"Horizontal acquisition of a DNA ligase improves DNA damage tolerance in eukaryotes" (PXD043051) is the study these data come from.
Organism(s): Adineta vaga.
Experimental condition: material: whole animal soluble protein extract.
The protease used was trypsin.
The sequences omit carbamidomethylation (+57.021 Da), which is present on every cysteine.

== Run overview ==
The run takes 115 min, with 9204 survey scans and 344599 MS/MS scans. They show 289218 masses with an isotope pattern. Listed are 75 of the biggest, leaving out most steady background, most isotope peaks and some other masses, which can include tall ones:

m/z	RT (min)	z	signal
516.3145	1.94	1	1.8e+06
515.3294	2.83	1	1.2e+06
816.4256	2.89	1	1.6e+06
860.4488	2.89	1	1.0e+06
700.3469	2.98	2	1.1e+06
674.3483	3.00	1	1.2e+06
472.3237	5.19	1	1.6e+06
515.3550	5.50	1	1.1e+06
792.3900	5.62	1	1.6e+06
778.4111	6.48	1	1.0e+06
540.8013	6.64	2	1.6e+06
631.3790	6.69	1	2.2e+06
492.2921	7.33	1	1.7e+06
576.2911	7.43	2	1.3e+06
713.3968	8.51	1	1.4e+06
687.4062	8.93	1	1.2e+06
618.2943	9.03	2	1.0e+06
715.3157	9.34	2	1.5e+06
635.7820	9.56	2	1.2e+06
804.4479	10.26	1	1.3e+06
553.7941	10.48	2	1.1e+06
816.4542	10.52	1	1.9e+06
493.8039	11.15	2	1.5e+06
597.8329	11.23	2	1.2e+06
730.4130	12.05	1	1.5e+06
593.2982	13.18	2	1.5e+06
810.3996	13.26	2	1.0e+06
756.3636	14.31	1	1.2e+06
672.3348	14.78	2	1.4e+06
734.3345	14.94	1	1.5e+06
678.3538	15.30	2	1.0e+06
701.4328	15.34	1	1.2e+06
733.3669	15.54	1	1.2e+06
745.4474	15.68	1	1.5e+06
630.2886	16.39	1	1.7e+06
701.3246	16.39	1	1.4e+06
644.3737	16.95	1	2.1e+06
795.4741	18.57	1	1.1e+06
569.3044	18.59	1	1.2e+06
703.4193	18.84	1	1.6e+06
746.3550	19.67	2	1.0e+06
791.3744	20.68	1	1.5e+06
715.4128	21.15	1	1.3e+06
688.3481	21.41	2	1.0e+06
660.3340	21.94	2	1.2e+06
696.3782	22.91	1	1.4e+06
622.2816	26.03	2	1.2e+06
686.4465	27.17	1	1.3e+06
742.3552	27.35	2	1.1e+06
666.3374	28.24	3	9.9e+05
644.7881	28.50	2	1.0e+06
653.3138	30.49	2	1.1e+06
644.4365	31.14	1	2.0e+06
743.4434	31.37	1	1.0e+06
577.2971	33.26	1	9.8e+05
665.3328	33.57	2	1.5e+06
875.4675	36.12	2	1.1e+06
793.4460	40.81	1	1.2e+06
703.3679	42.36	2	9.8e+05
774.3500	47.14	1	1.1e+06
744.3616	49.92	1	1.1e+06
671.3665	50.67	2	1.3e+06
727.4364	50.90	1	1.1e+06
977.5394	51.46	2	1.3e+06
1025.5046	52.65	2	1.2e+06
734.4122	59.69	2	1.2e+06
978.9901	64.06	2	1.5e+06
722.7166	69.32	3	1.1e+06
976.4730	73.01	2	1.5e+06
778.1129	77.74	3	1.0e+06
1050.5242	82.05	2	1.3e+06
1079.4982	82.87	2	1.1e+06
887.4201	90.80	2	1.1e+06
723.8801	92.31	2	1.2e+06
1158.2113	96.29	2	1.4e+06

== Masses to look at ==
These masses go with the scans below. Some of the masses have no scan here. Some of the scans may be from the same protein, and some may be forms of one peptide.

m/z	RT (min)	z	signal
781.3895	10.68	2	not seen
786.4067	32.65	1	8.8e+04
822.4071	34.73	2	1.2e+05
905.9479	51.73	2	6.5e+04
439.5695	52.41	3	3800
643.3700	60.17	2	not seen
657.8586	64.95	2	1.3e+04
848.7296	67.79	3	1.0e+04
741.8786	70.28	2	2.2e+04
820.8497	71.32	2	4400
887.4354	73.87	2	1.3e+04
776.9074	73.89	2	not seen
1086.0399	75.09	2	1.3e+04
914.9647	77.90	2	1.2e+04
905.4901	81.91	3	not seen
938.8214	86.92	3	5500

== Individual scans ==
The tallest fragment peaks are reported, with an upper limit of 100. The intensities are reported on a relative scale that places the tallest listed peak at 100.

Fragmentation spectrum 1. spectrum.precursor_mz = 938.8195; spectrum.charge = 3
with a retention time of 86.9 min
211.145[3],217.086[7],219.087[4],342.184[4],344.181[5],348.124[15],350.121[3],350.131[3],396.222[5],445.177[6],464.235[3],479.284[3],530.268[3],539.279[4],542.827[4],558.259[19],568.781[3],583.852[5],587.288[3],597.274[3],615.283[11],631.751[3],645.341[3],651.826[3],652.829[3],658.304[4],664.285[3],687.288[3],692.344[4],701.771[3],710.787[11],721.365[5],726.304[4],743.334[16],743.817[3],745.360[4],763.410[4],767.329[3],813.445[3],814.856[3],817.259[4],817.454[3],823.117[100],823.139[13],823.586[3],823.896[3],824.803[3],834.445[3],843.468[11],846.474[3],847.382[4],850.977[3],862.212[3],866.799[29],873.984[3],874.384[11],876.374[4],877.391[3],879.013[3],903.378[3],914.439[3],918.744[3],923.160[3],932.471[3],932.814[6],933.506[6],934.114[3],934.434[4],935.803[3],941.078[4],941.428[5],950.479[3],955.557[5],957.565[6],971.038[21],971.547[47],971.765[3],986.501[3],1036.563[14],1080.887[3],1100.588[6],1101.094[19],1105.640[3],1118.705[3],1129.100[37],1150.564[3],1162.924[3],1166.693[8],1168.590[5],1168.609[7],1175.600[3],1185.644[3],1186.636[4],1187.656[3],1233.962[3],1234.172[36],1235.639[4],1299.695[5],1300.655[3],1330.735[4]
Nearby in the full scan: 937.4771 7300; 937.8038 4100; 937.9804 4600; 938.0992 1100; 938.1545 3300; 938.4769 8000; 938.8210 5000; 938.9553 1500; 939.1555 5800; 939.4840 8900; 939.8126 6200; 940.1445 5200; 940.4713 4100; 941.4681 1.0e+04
Interpretation: SEMPLGQM(ox)PVLDVDGVKLPQSM(ox)AIAR (20%); SEMPLGQMP(ox)VLDVDGVKLPQSM(ox)AIAR (20%); SEMPLGQMPVLDVDGVKLP(ox)QSM(ox)AIAR (20%); other (40%)
Fragment annotation for the first candidate: b2 = 217.086; b3 = 348.124; b4 = 445.177; a5 = 530.268; b5 = 558.259; a6 = 587.288; b6-H2O = 597.274; b6 = 615.283; b7-NH3 = 726.304; b7 = 743.334; y23^3 = 823.117; y24^3 = 866.799; precursor-H2O^3 = 932.814; y19^2 = 1036.563; y20^2 = 1100.588; y21^2 = 1129.100; y22^2 = 1185.644; y23^2 = 1234.172; y24^2 = 1299.695

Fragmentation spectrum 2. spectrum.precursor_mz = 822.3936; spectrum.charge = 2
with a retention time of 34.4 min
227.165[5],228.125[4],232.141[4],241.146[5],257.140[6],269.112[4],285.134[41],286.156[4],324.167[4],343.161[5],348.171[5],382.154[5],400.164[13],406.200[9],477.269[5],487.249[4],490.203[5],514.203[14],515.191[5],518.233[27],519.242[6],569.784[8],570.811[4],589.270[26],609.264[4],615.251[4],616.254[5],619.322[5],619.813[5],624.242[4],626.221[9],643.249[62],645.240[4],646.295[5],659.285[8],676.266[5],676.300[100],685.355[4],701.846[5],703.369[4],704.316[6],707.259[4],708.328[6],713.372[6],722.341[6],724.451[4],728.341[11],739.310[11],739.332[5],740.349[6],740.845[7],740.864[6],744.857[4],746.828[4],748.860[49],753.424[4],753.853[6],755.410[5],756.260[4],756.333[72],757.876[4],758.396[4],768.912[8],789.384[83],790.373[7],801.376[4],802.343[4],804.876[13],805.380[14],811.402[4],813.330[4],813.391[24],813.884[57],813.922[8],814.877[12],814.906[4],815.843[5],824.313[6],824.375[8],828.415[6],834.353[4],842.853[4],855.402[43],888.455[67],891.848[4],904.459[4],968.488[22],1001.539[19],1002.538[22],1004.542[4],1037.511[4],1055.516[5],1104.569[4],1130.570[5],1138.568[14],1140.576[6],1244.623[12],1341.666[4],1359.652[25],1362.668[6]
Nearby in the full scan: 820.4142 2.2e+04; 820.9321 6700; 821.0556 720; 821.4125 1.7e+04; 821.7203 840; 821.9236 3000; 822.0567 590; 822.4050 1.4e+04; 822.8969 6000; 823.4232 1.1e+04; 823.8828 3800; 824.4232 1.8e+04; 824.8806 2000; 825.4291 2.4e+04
Interpretation: FHDNEIVLSAGNDGR (99%)
Fragment annotation: y2 = 232.141; a2 = 257.140; b2 = 285.134; b3-H2O = 382.154; b3 = 400.164; b4 = 514.203; y5 = 518.233; y6 = 589.270; a5 = 615.251; b5-NH3 = 626.221; b5 = 643.249; y7 = 676.300; a6 = 728.341; b6-NH3 = 739.310; y14-NH3^2 = 740.349; y14-NH3^2 iso1 = 740.845; y14^2 = 748.860; b6 = 756.333; y8 = 789.384; precursor-H2O^2 = 813.391; precursor-NH3^2 = 813.884; b7 = 855.402; y9 = 888.455; b8 = 968.488; y10 = 1001.539; y10 iso1 = 1002.538; b9-H2O = 1037.511; b9 = 1055.516; y12 = 1244.623; y13 = 1359.652

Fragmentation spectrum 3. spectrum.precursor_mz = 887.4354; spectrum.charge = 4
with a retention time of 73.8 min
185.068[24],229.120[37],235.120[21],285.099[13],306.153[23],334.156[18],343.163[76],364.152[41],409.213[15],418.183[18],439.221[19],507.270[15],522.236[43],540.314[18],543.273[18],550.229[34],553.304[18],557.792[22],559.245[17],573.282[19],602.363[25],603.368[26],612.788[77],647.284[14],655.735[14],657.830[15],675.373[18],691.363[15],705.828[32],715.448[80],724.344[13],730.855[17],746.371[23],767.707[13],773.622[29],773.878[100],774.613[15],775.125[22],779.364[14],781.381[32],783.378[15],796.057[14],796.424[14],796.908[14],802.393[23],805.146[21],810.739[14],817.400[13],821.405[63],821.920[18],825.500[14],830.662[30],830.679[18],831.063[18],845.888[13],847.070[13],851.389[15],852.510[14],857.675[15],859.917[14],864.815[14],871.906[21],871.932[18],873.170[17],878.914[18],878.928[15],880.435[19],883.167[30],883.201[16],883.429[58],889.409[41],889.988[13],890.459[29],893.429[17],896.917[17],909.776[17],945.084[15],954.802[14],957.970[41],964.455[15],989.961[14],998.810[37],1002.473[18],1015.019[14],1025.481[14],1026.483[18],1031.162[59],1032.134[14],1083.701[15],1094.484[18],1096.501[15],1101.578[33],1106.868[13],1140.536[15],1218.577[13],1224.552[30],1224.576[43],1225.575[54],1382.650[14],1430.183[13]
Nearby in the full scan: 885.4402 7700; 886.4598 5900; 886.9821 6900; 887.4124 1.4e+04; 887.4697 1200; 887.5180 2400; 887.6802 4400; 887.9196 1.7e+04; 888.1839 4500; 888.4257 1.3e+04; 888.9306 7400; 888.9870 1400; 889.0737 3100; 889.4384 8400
Interpretation: LDNIPHMATGSSTGHICIWNLDTCHLISQVR (90%)
Fragment annotation: b2 = 229.120; b3 = 343.163; b4-NH3 = 439.221; b5 = 553.304; y5 = 602.363; b12^2 = 612.788; y6 = 715.448; b7 = 821.405; y7 = 852.510; precursor-NH3^4 = 883.167; b17^2 = 896.917; y15^2 = 957.970; y26^3 = 998.810; y27^3 = 1031.162; y29^3 = 1106.868; b12 = 1224.576; b12 iso1 = 1225.575; b14 = 1382.650

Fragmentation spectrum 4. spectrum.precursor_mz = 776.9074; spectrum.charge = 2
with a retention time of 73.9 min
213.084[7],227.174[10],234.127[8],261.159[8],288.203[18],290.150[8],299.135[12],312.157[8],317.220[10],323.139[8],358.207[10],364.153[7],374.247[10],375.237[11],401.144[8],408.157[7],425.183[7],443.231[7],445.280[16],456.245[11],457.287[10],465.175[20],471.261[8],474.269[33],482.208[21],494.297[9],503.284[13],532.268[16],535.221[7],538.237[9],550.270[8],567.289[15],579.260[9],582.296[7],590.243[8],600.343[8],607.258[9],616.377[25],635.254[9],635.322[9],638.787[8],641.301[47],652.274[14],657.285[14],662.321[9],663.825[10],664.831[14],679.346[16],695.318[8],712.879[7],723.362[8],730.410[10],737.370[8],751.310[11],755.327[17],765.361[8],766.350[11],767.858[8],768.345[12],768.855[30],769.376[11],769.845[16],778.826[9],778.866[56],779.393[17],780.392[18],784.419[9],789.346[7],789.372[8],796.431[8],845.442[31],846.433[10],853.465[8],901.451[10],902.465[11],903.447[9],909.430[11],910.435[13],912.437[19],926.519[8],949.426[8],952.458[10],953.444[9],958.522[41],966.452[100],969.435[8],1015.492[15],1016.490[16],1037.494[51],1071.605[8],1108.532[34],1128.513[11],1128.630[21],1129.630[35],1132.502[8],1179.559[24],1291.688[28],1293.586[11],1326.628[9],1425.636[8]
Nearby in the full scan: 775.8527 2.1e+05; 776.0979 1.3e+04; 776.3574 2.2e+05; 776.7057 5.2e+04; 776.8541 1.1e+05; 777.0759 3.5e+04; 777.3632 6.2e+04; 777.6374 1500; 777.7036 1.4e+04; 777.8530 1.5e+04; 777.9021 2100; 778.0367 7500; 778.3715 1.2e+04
Interpretation: LIFAAAGETFEDVR(me) (40%); LIFAAAGETFED(me)VR (30%); LIFAAAGETFE(me)DVR (15%)
Fragment annotation for the first candidate: b2 = 227.174; y2 = 288.203; internal FAA = 290.150; b3 = 374.247; b4 = 445.280; y4 = 532.268; y5-NH3 = 662.321; y12^2 = 663.825; y5 = 679.346; y6 = 780.392; y7 = 909.430; y8-NH3 = 949.426; y8 = 966.452; y9 = 1037.494; y10 = 1108.532; y11 = 1179.559; y12 = 1326.628

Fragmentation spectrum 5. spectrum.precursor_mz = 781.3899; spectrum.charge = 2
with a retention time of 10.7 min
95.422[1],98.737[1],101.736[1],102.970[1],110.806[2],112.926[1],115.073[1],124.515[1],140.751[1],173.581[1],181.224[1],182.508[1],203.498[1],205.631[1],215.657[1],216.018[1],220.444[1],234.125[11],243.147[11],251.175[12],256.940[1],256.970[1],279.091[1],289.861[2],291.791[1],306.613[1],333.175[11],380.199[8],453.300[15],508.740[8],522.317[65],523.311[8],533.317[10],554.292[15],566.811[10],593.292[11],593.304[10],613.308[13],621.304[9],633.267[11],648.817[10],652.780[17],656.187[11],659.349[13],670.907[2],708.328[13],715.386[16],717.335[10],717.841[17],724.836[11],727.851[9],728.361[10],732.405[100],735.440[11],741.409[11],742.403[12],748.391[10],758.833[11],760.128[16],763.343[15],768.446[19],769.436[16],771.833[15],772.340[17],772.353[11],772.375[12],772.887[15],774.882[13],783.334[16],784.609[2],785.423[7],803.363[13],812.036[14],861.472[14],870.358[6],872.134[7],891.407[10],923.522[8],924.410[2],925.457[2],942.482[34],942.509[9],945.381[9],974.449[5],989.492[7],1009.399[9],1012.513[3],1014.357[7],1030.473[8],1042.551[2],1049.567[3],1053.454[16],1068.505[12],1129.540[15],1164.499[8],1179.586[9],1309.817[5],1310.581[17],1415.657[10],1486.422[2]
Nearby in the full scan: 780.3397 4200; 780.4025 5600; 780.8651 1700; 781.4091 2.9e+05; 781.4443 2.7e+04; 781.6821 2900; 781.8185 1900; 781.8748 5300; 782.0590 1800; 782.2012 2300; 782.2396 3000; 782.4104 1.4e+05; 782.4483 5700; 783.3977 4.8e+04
Interpretation: no peptide assigned

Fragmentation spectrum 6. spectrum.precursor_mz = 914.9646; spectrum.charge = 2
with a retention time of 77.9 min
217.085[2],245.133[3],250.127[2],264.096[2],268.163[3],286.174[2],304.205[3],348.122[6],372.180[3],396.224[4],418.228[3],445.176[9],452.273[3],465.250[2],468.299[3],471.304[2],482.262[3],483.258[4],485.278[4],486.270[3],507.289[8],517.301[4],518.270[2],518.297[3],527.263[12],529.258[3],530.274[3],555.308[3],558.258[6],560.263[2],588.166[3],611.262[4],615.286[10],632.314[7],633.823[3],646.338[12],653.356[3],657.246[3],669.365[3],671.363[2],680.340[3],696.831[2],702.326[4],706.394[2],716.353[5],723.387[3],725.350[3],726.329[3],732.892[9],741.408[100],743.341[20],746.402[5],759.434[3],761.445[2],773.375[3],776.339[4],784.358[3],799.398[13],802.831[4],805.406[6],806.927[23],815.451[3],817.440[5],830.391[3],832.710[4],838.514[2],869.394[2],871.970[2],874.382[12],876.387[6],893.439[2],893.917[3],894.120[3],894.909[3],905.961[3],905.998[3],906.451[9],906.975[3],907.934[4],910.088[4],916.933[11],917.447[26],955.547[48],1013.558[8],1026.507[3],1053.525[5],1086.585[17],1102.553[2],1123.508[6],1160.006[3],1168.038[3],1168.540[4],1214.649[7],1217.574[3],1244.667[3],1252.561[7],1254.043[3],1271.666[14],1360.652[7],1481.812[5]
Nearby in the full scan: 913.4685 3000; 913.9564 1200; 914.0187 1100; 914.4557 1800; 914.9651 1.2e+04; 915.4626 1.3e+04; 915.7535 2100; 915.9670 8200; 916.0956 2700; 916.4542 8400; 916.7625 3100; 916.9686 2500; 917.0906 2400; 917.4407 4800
Interpretation: no confident match

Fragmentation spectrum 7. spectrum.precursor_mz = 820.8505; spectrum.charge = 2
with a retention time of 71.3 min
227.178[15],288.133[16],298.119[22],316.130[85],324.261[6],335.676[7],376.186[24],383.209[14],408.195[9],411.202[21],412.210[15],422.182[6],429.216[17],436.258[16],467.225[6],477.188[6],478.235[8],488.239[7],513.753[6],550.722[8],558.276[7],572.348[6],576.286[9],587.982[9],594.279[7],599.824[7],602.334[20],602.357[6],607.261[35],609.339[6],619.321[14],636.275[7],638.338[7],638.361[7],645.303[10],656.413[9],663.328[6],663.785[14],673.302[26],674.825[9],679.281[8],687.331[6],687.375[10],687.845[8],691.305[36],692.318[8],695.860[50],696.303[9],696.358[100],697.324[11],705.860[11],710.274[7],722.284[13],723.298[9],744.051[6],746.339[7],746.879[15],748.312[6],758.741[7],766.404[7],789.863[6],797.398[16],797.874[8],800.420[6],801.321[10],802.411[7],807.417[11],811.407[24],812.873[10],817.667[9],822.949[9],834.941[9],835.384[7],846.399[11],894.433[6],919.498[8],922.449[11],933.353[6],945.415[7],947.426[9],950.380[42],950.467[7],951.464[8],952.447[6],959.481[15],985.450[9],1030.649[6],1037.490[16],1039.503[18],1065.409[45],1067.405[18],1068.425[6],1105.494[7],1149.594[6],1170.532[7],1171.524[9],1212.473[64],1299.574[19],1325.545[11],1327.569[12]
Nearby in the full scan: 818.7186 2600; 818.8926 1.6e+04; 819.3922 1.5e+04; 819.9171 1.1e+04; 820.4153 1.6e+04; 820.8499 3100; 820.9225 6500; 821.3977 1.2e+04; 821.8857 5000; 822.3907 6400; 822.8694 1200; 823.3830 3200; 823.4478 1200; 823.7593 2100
Interpretation: EWIFDMPDGQSCR (99%)
Fragment annotation: a2 = 288.133; b2-H2O = 298.119; b2 = 316.130; internal IFD = 376.186; b3-H2O = 411.202; y3 = 422.182; b3 = 429.216; b4-H2O = 558.276; b4 = 576.286; y5 = 607.261; b5-H2O = 673.302; b5 = 691.305; y6 = 722.284; y7-H2O = 801.321; y8-NH3 = 933.353; y8 = 950.380; y9 = 1065.409; y10 = 1212.473; y11 = 1325.545

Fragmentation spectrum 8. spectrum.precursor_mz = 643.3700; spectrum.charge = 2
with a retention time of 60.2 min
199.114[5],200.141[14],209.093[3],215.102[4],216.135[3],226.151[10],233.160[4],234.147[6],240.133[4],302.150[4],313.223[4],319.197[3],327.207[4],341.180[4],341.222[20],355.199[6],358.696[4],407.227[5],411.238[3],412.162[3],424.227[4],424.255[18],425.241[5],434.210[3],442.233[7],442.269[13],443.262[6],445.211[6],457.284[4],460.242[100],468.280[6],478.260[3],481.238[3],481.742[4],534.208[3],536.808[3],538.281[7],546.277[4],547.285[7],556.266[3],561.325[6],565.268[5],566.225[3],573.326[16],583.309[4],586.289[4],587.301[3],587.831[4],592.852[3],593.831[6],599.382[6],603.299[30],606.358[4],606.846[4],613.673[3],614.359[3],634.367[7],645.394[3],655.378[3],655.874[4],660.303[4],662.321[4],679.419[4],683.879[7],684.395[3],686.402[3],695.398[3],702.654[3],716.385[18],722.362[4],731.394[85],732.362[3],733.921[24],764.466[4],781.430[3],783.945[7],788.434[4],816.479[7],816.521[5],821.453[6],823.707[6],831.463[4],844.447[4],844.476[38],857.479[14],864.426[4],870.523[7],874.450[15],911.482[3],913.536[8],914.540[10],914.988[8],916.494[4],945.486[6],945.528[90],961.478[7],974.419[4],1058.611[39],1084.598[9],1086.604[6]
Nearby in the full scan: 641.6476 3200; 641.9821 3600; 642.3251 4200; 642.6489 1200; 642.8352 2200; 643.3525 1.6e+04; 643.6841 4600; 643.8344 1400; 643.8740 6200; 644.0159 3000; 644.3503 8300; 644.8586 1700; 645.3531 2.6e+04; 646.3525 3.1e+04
Interpretation: NLITLSALPESK (99%)
Fragment annotation: a2 = 200.141; y2-H2O = 216.135; y2 = 234.147; a3 = 313.223; b3 = 341.222; b4-H2O = 424.255; b4-NH3 = 425.241; y4-H2O = 442.233; b4 = 442.269; y4 = 460.242; y5 = 573.326; precursor-H2O^2 = 634.367; y7 = 731.394; y8 = 844.476; y9 = 945.528; y10 = 1058.611

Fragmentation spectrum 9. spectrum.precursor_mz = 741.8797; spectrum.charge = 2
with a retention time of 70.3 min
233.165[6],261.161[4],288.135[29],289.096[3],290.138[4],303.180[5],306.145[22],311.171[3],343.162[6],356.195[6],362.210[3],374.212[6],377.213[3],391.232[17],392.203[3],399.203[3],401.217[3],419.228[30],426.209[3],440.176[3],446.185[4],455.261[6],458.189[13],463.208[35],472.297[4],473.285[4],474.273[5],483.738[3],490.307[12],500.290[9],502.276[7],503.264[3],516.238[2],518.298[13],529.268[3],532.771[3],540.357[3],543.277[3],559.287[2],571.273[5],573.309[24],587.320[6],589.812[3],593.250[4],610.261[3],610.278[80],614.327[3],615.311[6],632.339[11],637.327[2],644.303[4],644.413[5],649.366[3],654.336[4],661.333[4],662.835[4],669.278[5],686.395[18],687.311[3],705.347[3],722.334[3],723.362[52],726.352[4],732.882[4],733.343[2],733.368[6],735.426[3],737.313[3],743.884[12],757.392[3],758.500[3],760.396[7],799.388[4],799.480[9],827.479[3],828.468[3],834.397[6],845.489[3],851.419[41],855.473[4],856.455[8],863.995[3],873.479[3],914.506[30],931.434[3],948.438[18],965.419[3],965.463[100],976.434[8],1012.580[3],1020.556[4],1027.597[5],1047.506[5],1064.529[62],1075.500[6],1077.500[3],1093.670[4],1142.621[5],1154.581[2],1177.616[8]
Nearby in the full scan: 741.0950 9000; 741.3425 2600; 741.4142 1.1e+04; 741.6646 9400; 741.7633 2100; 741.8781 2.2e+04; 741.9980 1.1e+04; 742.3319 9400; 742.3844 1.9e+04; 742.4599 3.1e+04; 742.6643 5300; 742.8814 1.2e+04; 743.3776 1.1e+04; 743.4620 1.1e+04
Interpretation: GTFLVNQIFCQR (99%)
Fragment annotation: internal FL-CO = 233.165; internal FL = 261.161; b3-H2O = 288.135; internal CQ = 289.096; y2 = 303.180; b3 = 306.145; internal NQI = 356.195; internal TFL = 362.210; a4 = 391.232; b4-H2O = 401.217; b4 = 419.228; y6^2 = 426.209; y3-NH3 = 446.185; internal LVNQ = 455.261; y3 = 463.208; internal FLVN = 474.273; b5-H2O = 500.290; internal NQIF = 503.264; b5 = 518.298; y8^2 = 532.771; y4-NH3 = 593.250; y4 = 610.278; b6-H2O = 614.327; b6-NH3 = 615.311; b6 = 632.339; y10-NH3^2 = 654.336; y10^2 = 662.835; y5 = 723.362; precursor-H2O^2 = 732.882; precursor-NH3^2 = 733.368; b7 = 760.396; y6-NH3 = 834.397; a8 = 845.489; y6 = 851.419; b8-H2O = 855.473; b8-NH3 = 856.455; b8 = 873.479; y7-NH3 = 948.438; y7 = 965.463; b9 = 1020.556; y8-NH3 = 1047.506; y8 = 1064.529; y9 = 1177.616

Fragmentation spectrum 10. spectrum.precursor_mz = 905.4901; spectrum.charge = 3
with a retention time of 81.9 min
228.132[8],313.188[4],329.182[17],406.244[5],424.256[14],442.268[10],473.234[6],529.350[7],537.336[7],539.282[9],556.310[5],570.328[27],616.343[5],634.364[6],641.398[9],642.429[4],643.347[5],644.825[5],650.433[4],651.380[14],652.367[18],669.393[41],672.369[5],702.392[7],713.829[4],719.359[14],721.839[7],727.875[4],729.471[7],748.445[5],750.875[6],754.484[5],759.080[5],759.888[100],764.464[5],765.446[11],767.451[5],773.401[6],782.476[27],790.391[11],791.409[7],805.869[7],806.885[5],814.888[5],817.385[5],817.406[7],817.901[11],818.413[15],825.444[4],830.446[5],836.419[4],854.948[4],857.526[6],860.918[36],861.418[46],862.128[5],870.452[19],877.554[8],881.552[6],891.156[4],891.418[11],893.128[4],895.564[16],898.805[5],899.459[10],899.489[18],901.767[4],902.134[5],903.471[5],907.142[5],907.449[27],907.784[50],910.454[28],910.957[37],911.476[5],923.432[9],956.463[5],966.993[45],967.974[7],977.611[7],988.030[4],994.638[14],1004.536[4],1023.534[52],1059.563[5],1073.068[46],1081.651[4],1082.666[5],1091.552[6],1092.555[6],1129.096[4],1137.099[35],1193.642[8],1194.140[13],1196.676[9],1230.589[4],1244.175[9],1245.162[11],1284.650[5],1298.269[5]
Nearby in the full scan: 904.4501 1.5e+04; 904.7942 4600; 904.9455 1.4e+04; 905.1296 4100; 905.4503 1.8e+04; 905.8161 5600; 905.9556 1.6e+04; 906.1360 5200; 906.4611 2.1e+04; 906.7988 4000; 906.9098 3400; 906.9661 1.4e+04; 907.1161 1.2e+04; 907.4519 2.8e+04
Interpretation: LNTLQVLLVSDPHPEDIQALAANSR (99%)
Fragment annotation: b2 = 228.132; internal IQA = 313.188; b3 = 329.182; b4-H2O = 424.256; b4 = 442.268; b5 = 570.328; a6 = 641.398; b6-H2O = 651.380; b6-NH3 = 652.367; b6 = 669.393; y7 = 702.392; y14-H2O^2 = 750.875; a7 = 754.484; y14^2 = 759.888; b7-H2O = 764.464; b7-NH3 = 765.446; b7 = 782.476; y15^2 = 817.406; y15^2 iso1 = 817.901; y8 = 830.446; y16^2 = 860.918; y16^2 iso1 = 861.418; b8-H2O = 877.554; b8 = 895.564; precursor-H2O^3 = 899.489; y17^2 = 910.454; y17^2 iso1 = 910.957; y18^2 = 966.993; b9-NH3 = 977.611; b9 = 994.638; y19^2 = 1023.534; y20^2 = 1073.068; b10 = 1081.651; y21^2 = 1137.099; y22^2 = 1193.642; y22^2 iso1 = 1194.140; b11 = 1196.676; y23^2 = 1244.175; y12 = 1284.650

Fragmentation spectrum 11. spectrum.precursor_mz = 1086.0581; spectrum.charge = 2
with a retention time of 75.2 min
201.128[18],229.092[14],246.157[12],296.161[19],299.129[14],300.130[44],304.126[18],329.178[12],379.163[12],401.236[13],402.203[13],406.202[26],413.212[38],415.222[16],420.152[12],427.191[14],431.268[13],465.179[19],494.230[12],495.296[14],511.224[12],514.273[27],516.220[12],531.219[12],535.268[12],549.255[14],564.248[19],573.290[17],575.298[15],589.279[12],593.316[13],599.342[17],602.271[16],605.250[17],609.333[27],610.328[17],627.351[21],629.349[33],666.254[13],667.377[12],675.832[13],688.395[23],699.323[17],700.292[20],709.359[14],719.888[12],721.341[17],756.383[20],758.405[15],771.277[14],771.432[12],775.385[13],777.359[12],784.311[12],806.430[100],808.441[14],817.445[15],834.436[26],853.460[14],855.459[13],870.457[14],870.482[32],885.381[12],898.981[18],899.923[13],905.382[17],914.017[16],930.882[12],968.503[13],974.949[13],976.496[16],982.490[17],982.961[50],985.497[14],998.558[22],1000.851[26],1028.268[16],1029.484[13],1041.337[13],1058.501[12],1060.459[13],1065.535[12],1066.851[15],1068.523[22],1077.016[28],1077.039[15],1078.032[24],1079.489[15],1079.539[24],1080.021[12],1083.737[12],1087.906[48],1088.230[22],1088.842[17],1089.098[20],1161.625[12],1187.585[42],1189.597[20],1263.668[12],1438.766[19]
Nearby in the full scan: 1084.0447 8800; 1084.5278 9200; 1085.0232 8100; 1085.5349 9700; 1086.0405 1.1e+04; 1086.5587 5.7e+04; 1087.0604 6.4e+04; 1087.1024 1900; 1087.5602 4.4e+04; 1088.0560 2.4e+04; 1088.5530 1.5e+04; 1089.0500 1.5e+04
Interpretation: none found

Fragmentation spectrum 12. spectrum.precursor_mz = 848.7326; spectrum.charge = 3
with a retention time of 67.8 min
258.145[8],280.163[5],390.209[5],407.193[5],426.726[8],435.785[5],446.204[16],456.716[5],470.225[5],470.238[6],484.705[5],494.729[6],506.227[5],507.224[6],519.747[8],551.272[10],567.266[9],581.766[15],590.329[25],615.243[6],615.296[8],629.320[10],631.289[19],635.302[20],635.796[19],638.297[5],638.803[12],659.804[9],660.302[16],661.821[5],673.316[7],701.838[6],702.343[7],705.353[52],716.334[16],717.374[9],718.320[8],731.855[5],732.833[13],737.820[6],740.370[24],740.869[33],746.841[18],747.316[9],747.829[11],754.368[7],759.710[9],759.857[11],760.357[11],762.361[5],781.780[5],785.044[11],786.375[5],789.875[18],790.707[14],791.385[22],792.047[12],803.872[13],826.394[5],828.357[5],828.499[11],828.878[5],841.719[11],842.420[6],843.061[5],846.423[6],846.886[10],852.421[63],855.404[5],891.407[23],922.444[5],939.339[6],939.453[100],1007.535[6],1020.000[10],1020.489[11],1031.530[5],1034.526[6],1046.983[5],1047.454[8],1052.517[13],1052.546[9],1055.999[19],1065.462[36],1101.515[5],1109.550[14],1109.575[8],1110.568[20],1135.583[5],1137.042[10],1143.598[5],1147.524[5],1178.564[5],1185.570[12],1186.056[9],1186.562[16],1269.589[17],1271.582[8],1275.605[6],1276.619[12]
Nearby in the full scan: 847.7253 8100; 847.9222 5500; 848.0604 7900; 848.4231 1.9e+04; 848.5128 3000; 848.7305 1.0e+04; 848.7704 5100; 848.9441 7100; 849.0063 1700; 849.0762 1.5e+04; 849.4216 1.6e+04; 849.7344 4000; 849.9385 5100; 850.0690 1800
Interpretation: no peptide assigned

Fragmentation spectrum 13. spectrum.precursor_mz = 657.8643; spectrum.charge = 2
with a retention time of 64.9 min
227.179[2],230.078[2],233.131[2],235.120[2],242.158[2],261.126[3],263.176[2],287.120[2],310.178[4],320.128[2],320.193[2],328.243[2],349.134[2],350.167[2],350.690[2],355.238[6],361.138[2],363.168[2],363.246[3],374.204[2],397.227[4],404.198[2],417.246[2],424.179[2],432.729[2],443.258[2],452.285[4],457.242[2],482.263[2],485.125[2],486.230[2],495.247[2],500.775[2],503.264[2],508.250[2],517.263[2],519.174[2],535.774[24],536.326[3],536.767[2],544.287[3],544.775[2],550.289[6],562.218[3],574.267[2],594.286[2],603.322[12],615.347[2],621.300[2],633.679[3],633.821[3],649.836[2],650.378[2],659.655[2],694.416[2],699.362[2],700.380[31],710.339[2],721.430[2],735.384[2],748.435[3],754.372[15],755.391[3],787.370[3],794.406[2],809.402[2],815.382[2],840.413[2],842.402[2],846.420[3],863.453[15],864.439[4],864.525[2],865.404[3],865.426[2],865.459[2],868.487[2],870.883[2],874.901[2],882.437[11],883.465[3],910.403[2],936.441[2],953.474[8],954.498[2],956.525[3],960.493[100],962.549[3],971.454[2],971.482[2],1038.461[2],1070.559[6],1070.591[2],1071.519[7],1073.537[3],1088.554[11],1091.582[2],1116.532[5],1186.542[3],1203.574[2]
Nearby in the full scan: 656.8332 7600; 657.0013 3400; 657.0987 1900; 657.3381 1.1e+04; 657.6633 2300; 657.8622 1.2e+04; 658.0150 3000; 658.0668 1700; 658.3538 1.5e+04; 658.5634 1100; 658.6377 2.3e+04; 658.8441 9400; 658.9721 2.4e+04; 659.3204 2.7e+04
Interpretation: ILQPYPWLER (99%)
Fragment annotation: b2 = 227.179; internal PY = 261.126; y5^2 = 350.690; b3 = 355.238; y3 = 417.246; b4 = 452.285; y8-H2O^2 = 535.774; y8^2 = 544.775; y4 = 603.322; b5 = 615.347; y5 = 700.380; y6-NH3 = 846.420; y6 = 863.453; y7 = 960.493; y8-H2O = 1070.559; y8-NH3 = 1071.519; y8 = 1088.554

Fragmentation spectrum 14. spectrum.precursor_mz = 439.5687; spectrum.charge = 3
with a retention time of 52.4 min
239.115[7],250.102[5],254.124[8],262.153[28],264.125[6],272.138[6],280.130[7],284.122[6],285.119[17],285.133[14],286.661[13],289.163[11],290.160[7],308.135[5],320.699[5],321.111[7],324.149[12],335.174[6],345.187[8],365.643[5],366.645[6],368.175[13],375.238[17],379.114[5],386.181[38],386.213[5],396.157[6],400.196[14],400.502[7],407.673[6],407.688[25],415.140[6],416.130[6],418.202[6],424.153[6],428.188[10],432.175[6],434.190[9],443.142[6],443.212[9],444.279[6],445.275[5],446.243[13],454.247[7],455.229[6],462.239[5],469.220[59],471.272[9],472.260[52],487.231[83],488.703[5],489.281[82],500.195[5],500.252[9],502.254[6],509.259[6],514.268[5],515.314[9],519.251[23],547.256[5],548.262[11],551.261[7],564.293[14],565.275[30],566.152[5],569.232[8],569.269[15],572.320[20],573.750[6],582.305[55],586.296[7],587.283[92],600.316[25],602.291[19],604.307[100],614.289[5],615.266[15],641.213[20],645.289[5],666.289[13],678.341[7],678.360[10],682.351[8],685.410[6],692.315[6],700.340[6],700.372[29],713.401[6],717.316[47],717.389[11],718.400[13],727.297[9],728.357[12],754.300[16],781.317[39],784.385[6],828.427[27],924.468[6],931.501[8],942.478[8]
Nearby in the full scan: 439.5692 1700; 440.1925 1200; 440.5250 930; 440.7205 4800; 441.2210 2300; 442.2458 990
Interpretation: TFHTILDNLSR (99%)
Fragment annotation: internal HT = 239.115; y2 = 262.153; internal FH = 285.133; b3-H2O = 368.175; y3 = 375.238; b3 = 386.181; b4-H2O = 469.220; y4-H2O = 471.272; y4-NH3 = 472.260; b4 = 487.231; y4 = 489.281; a5 = 572.320; b5-H2O = 582.305; y5-H2O = 586.296; y5-NH3 = 587.283; b5 = 600.316; y5 = 604.307; a6 = 685.410; y6-NH3 = 700.372; b6 = 713.401; y6 = 717.389; b7 = 828.427; b8-H2O = 924.468; b8 = 942.478

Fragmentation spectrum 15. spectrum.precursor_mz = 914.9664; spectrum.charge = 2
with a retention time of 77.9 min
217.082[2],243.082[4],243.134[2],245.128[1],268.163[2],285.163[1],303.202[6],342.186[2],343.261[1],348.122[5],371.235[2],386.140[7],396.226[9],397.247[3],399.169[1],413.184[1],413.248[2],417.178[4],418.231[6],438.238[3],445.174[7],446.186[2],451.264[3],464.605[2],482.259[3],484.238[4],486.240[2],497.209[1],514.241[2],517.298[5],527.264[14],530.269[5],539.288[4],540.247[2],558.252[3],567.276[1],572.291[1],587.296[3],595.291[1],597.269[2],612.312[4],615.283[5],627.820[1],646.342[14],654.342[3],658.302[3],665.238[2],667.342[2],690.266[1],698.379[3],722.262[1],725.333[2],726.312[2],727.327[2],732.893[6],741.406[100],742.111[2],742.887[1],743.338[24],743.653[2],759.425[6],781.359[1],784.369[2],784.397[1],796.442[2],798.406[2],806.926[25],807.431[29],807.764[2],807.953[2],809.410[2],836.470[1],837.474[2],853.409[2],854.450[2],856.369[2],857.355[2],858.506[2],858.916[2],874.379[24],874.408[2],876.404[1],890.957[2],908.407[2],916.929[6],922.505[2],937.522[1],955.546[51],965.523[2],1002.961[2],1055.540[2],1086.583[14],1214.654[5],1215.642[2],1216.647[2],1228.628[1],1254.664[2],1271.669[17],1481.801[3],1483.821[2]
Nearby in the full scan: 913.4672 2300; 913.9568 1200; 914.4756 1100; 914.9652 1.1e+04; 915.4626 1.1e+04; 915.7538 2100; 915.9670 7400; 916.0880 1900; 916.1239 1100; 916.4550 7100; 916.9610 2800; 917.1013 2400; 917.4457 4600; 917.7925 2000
Interpretation: unknown

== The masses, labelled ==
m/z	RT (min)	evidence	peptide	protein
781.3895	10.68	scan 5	unknown	-
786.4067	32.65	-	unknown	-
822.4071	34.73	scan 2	FHDNEIVLSAGNDGR	a variant or close relative of (3R)-3-hydroxyacyl-CoA dehydrogenase (A0A813W526)
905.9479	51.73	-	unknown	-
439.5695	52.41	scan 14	TFHTILDNLSR	(3R)-3-hydroxyacyl-CoA dehydrogenase (A0A813W526)
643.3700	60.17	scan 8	NLITLSALPESK	(3R)-3-hydroxyacyl-CoA dehydrogenase (A0A813W526)
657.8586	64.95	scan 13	ILQPYPWLER	Uncharacterized protein (A0A815LBP4)
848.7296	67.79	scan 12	unknown	-
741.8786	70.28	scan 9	GTFLVNQIFCQR	(3R)-3-hydroxyacyl-CoA dehydrogenase (A0A813W526)
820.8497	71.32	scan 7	EWIFDMPDGQSCR	(3R)-3-hydroxyacyl-CoA dehydrogenase (A0A813W526)
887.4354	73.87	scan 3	LDNIPHMATGSSTGHICIWNLDTCHLISQVR	(3R)-3-hydroxyacyl-CoA dehydrogenase (A0A813W526)
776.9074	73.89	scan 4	LIFAAAGETFEDVR(me) (site uncertain)	Uncharacterized protein (A0A815LBP4)
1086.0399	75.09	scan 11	unknown	-
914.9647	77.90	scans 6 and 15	unknown	-
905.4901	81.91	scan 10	LNTLQVLLVSDPHPEDIQALAANSR	(3R)-3-hydroxyacyl-CoA dehydrogenase (A0A813W526)
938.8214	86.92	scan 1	SEMPLGQM(ox)PVLDVDGVKLPQSM(ox)AIAR (only a guess)	Uncharacterized protein (A0A815LBP4), if the peptide is right

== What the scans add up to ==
- Scans 2, 3, 7, 8, 9, 10 and 14: 7 peptides of (3R)-3-hydroxyacyl-CoA dehydrogenase (EDS130_LOCUS7262, A0A813W526, Adineta ricciae) or of its close relatives.
- Scans 4 and 13: 2 peptides of Uncharacterized protein (XAT740_LOCUS34510, A0A815LBP4, Adineta ricciae). These scans cover residues 20-33 and 173-182 of its 205 residues. Scan 1 may belong here too.